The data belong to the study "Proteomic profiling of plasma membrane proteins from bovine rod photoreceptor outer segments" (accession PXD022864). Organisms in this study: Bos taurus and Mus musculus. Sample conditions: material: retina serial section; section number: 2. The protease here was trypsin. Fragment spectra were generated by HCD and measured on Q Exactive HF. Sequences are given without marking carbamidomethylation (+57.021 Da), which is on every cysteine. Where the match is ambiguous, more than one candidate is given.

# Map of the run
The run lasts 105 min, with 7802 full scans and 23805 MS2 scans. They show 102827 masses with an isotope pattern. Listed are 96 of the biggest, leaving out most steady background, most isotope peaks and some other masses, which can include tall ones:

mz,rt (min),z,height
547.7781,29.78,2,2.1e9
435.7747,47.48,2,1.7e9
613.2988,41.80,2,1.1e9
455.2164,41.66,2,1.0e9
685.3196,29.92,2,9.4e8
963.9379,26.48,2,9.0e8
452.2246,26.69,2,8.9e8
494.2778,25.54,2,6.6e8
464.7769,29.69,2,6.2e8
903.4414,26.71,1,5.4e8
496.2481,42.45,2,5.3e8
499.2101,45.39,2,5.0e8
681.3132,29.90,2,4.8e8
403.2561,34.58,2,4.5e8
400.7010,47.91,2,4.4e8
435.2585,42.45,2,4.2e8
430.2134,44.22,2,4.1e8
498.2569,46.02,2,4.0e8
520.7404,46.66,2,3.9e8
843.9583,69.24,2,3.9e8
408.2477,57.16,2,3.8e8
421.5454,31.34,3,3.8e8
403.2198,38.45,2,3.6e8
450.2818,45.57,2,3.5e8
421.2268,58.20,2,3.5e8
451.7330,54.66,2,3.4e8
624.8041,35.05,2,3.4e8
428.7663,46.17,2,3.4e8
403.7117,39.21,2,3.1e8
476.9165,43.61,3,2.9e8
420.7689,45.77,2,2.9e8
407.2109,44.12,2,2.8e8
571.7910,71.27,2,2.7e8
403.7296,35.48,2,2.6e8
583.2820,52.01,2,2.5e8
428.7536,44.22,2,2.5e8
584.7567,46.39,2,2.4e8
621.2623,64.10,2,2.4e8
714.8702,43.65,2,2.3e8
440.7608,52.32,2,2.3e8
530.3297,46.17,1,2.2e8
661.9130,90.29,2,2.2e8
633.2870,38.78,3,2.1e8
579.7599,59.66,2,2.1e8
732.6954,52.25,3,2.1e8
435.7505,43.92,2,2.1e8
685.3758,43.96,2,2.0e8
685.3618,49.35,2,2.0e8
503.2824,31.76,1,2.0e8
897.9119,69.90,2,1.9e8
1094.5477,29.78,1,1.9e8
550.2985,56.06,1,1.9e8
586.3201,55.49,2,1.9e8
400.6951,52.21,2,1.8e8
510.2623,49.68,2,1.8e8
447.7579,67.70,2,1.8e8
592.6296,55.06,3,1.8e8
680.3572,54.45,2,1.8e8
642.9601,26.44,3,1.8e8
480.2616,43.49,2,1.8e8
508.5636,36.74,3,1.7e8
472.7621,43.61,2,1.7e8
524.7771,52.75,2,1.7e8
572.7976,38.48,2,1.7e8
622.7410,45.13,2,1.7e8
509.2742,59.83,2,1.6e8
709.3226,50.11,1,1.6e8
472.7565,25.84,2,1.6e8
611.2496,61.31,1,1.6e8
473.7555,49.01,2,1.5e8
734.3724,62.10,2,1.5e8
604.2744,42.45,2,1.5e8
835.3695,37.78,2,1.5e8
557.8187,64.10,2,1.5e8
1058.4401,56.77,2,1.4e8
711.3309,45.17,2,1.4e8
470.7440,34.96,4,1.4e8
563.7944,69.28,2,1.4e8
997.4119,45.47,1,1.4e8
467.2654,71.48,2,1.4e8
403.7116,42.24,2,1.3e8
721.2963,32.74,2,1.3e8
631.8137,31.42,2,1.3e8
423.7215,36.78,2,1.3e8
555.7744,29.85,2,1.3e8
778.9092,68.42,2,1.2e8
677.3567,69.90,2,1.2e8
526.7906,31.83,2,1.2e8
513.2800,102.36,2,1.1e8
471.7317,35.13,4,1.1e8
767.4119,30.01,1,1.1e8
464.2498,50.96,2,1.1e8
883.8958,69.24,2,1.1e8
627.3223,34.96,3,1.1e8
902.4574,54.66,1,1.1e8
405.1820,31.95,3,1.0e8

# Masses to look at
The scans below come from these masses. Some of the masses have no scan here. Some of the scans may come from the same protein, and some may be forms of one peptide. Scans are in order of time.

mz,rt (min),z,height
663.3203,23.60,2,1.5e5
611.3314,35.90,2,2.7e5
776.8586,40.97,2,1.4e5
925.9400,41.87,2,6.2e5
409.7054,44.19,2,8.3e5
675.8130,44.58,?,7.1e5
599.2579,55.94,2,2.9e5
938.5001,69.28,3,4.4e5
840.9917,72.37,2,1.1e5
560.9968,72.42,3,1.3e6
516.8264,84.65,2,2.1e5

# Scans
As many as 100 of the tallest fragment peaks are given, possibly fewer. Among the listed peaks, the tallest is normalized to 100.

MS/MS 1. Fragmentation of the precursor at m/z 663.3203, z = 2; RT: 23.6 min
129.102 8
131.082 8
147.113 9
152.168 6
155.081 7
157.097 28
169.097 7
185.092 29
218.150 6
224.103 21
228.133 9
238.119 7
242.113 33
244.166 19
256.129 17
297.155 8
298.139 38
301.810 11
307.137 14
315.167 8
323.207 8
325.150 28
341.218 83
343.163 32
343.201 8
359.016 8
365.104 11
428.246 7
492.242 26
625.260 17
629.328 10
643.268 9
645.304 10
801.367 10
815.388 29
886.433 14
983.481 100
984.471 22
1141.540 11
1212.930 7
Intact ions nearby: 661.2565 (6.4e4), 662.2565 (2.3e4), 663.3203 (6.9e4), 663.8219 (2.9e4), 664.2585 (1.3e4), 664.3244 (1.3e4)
Matches:
1) SPGTPAGEGSGSPPK, very high
Source protein: Alpha-adducin (Add1, Q9QYC0)
Assignments: 147.113 [y1], 244.166 [y2], 341.218 [y3], 428.246 [y4], 629.328 [y7], 315.167 [y7^2], 815.388 [y9], 886.433 [y10], 983.481 [y11], 492.242 [y11^2], 1141.540 [y13], 185.092 [b2], 242.113 [b3], 343.163 [b4], 129.102 [y1-H2O], 323.207 [y3-H2O], 224.103 [b3-H2O], 325.150 [b4-H2O], 157.097 [a2], 155.081 [int. PG], 169.097 [int. PA], 238.119 [int. PGT-H2O], 256.129 [int. PGT]

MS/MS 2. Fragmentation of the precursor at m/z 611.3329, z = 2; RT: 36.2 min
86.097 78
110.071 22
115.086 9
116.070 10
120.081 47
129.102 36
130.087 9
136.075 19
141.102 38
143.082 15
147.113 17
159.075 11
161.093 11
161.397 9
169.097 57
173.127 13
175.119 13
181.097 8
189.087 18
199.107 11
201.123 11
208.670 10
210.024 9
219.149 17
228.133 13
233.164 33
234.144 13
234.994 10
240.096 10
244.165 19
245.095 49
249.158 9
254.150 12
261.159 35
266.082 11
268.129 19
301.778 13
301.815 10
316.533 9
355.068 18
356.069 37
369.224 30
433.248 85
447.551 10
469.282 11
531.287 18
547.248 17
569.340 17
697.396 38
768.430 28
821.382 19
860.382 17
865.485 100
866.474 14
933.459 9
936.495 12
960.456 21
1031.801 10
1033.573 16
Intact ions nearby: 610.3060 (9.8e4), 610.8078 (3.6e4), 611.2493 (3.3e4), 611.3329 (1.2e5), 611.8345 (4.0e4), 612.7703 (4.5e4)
Matches:
1) STPAPAGATVPPR, very high
Source protein: Pleckstrin homology domain-containing family B member 1 (Plekhb1, Q9QYE9)
Assignments: 175.119 [y1], 369.224 [y3], 569.340 [y5], 697.396 [y7], 768.430 [y8], 865.485 [y9], 433.248 [y9^2], 1033.573 [y11], 189.087 [b2], 268.129 [b3-H2O], 161.093 [a2]

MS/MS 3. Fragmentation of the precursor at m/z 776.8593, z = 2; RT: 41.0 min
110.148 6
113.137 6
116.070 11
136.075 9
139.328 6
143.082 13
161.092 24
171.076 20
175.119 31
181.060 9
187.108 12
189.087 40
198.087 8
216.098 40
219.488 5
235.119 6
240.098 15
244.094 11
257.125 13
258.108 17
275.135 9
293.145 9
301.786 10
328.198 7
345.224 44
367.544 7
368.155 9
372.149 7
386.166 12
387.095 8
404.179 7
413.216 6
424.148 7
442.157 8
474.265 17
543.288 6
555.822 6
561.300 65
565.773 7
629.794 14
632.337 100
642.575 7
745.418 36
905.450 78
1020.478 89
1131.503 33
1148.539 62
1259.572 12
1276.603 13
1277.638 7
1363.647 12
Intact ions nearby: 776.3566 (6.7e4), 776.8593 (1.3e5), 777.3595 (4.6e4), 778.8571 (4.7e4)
Matches:
1) STSQQDCLASEGLR with an M+1 precursor, very high
Source protein: Tectonic-1 (Tctn1, Q8BZ64)
Assignments: 175.119 [y1], 345.224 [y3], 474.265 [y4], 561.300 [y5], 632.337 [y6], 745.418 [y7], 905.450 [y8], 1020.478 [y9], 1148.539 [y10], 1276.603 [y11], 189.087 [b2], 404.179 [b4], 328.198 [y3-NH3], 543.288 [y5-H2O], 1131.503 [y10-NH3], 565.773 [y10-H2O^2], 1259.572 [y11-NH3], 629.794 [y11-H2O^2], 171.076 [b2-H2O], 258.108 [b3-H2O], 386.166 [b4-H2O], 161.092 [a2], 198.087 [int. SQ-H2O], 216.098 [int. SQ], 244.094 [int. QD], 257.125 [int. QQ], 372.149 [int. QQD]

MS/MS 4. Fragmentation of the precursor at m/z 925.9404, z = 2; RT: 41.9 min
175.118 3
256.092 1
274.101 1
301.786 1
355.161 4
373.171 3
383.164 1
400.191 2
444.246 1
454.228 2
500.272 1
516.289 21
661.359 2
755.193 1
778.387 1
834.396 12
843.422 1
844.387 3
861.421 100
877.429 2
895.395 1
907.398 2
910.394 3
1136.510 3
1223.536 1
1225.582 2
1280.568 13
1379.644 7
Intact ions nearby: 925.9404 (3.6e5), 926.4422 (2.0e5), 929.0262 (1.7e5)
Matches:
1) VDGTVVGSGSDTDLQSTGR, high
Source protein: Photoreceptor disk component PRCD (Prcd, Q00LT2)
Assignments: 175.118 [y1], 661.359 [y6], 877.429 [y8], 1136.510 [y11], 1223.536 [y12], 1280.568 [y13], 1379.644 [y14], 373.171 [b4], 355.161 [b4-H2O], 454.228 [b5-H2O], 256.092 [int. DGT-H2O], 274.101 [int. DGT]

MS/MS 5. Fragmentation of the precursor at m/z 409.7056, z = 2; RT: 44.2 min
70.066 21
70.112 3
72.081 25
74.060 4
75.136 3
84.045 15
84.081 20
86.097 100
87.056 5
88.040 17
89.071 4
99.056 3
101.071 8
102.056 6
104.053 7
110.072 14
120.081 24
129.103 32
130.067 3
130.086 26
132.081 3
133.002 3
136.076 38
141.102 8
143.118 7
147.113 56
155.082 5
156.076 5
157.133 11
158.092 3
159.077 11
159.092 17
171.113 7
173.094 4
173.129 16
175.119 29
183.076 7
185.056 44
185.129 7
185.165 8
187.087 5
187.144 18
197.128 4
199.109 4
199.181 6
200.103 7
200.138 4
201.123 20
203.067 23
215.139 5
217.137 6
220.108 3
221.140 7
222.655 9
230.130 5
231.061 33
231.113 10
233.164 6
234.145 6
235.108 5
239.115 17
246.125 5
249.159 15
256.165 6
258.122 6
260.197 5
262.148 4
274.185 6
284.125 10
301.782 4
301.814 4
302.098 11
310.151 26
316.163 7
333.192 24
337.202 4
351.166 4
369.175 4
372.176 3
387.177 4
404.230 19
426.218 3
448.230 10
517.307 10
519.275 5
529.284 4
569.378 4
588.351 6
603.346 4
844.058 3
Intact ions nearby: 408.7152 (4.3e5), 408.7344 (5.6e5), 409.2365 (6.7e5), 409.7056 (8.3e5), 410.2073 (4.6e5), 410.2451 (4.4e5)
Matches:
1) DDAIAWK, very high
Source protein: Pleckstrin homology domain-containing family B member 1 (Plekhb1, Q9QYE9)
Assignments: 147.113 [y1], 333.192 [y2], 404.230 [y3], 588.351 [y5], 231.061 [b2], 302.098 [b3], 129.103 [y1-H2O], 130.086 [y1-NH3], 316.163 [y2-NH3], 88.040 [a1], 203.067 [a2], 256.165 [int. AIA], 84.081 [imm K-NH3], 86.097 [imm L/I], 159.092 [imm W]

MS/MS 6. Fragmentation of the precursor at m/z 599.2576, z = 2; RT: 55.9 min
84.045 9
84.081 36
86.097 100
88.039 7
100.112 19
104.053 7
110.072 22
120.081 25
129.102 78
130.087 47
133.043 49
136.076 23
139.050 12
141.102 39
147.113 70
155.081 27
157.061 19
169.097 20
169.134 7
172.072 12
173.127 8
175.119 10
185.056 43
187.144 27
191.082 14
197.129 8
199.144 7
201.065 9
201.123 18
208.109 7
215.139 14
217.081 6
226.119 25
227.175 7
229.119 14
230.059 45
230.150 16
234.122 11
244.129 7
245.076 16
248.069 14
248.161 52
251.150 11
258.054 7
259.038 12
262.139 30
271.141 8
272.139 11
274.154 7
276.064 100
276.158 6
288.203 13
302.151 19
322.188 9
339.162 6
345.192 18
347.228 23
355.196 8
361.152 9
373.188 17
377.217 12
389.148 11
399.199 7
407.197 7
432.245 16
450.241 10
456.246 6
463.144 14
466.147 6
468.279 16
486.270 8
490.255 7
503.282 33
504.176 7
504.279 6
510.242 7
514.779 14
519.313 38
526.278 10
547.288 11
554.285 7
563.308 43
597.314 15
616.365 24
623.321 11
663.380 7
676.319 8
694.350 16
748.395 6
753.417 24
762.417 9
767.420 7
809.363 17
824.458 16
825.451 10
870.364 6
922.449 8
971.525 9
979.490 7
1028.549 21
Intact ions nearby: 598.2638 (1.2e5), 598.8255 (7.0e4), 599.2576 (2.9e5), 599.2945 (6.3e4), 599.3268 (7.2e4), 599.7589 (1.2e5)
Matches:
1) CDIDEW(diox)VTK, high
Source protein: Retinoschisin (Rs1, Q9Z1L4)
Assignments: 147.113 [y1], 248.161 [y2], 347.228 [y3], 694.350 [y5], 809.363 [y6], 922.449 [y7], 276.064 [b2], 389.148 [b3], 504.176 [b4], 129.102 [y1-H2O], 130.087 [y1-NH3], 230.150 [y2-H2O], 547.288 [y4-H2O], 676.319 [y5-H2O], 339.162 [y5-NH3^2], 510.242 [y8-H2O^2], 258.054 [b2-H2O], 133.043 [a1], 248.069 [a2], 361.152 [a3], 463.144 [int. DEW(diox)], 84.045 [imm E-H2O], 84.081 [imm K-NH3], 86.097 [imm L/I], 88.039 [imm D]

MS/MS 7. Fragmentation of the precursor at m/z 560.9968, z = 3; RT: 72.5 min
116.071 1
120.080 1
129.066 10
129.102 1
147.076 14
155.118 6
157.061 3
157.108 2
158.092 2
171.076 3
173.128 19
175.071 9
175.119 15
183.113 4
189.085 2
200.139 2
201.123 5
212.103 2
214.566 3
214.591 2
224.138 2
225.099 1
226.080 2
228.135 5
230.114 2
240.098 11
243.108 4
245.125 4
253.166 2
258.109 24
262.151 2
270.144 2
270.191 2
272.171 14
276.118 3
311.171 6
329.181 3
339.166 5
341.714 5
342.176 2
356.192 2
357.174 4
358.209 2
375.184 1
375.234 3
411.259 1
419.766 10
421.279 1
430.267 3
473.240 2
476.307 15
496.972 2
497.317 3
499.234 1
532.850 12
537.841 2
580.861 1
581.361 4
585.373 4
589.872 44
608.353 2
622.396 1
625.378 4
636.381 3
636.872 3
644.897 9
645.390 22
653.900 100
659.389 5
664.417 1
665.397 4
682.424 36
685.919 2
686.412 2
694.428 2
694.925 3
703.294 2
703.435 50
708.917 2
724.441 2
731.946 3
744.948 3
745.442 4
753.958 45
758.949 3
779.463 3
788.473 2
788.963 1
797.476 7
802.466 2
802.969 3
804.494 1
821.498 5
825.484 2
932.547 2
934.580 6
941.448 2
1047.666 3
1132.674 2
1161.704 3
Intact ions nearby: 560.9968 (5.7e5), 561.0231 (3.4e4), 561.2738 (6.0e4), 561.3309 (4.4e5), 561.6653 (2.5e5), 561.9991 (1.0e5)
Matches:
1) SSTVQNLLRPPIISR, very high
Source protein: Retinoschisin (Rs1, Q9Z1L4)
Assignments: 175.119 [y1], 262.151 [y2], 375.234 [y3], 585.373 [y5], 682.424 [y6], 341.714 [y6^2], 419.766 [y7^2], 476.307 [y8^2], 532.850 [y9^2], 589.872 [y10^2], 653.900 [y11^2], 703.435 [y12^2], 753.958 [y13^2], 797.476 [y14^2], 175.071 [b2], 276.118 [b3], 375.184 [b4], 157.108 [y1-H2O], 158.092 [y1-NH3], 245.125 [y2-NH3], 358.209 [y3-NH3], 664.417 [y6-H2O], 665.397 [y6-NH3], 821.498 [y7-NH3], 934.580 [y8-NH3], 1047.666 [y9-NH3], 1161.704 [y10-NH3], 580.861 [y10-H2O^2], 581.361 [y10-NH3^2], 644.897 [y11-H2O^2], 645.390 [y11-NH3^2], 694.428 [y12-H2O^2], 694.925 [y12-NH3^2], 744.948 [y13-H2O^2], 745.442 [y13-NH3^2], 788.473 [y14-H2O^2], 788.963 [y14-NH3^2], 157.061 [b2-H2O], 258.109 [b3-H2O], 357.174 [b4-H2O], 147.076 [a2], 171.076 [int. ST-H2O], 173.128 [int. TV-CO], 183.113 [int. TV-H2O], 189.085 [int. ST], 200.139 [int. VQ-CO], 201.123 [int. TV], 228.135 [int. VQ], 243.108 [int. QN], 270.191 [int. LR], 311.171 [int. TVQ-H2O], 329.181 [int. TVQ], 342.176 [int. VQN], 356.192 [int. QNL], 411.259 [int. PIIS], 421.279 [int. PPII], 497.317 [int. NLLR]

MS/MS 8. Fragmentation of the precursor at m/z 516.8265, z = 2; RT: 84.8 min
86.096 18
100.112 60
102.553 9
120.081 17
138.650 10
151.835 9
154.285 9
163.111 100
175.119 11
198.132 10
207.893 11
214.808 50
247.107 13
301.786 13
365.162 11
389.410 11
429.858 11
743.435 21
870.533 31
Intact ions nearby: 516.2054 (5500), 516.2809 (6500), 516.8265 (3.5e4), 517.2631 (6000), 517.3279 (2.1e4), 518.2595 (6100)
Matches: none found

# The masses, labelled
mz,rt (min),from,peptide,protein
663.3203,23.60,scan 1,SPGTPAGEGSGSPPK,Add1
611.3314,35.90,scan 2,STPAPAGATVPPR,Plekhb1
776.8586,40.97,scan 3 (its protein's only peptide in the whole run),STSQQDCLASEGLR with an M+1 precursor,Tctn1 (rests on one peptide)
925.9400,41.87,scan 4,VDGTVVGSGSDTDLQSTGR,Prcd
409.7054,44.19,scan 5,DDAIAWK,Plekhb1
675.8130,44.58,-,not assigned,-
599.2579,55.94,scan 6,CDIDEW(diox)VTK,Rs1
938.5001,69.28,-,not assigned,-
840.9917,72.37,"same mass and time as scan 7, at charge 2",SSTVQNLLRPPIISR,Rs1
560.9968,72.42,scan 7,SSTVQNLLRPPIISR,Rs1
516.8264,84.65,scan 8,not assigned,-

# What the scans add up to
- Scans 2 and 5: 2 peptides of Pleckstrin homology domain-containing family B member 1 (Plekhb1, Q9QYE9). These scans cover residues 114-120 and 128-140 of its 243 residues.
- Scans 6 and 7: 2 peptides of Retinoschisin (Rs1, Q9Z1L4). These scans cover residues 142-150 and 183-197 of its 224 residues.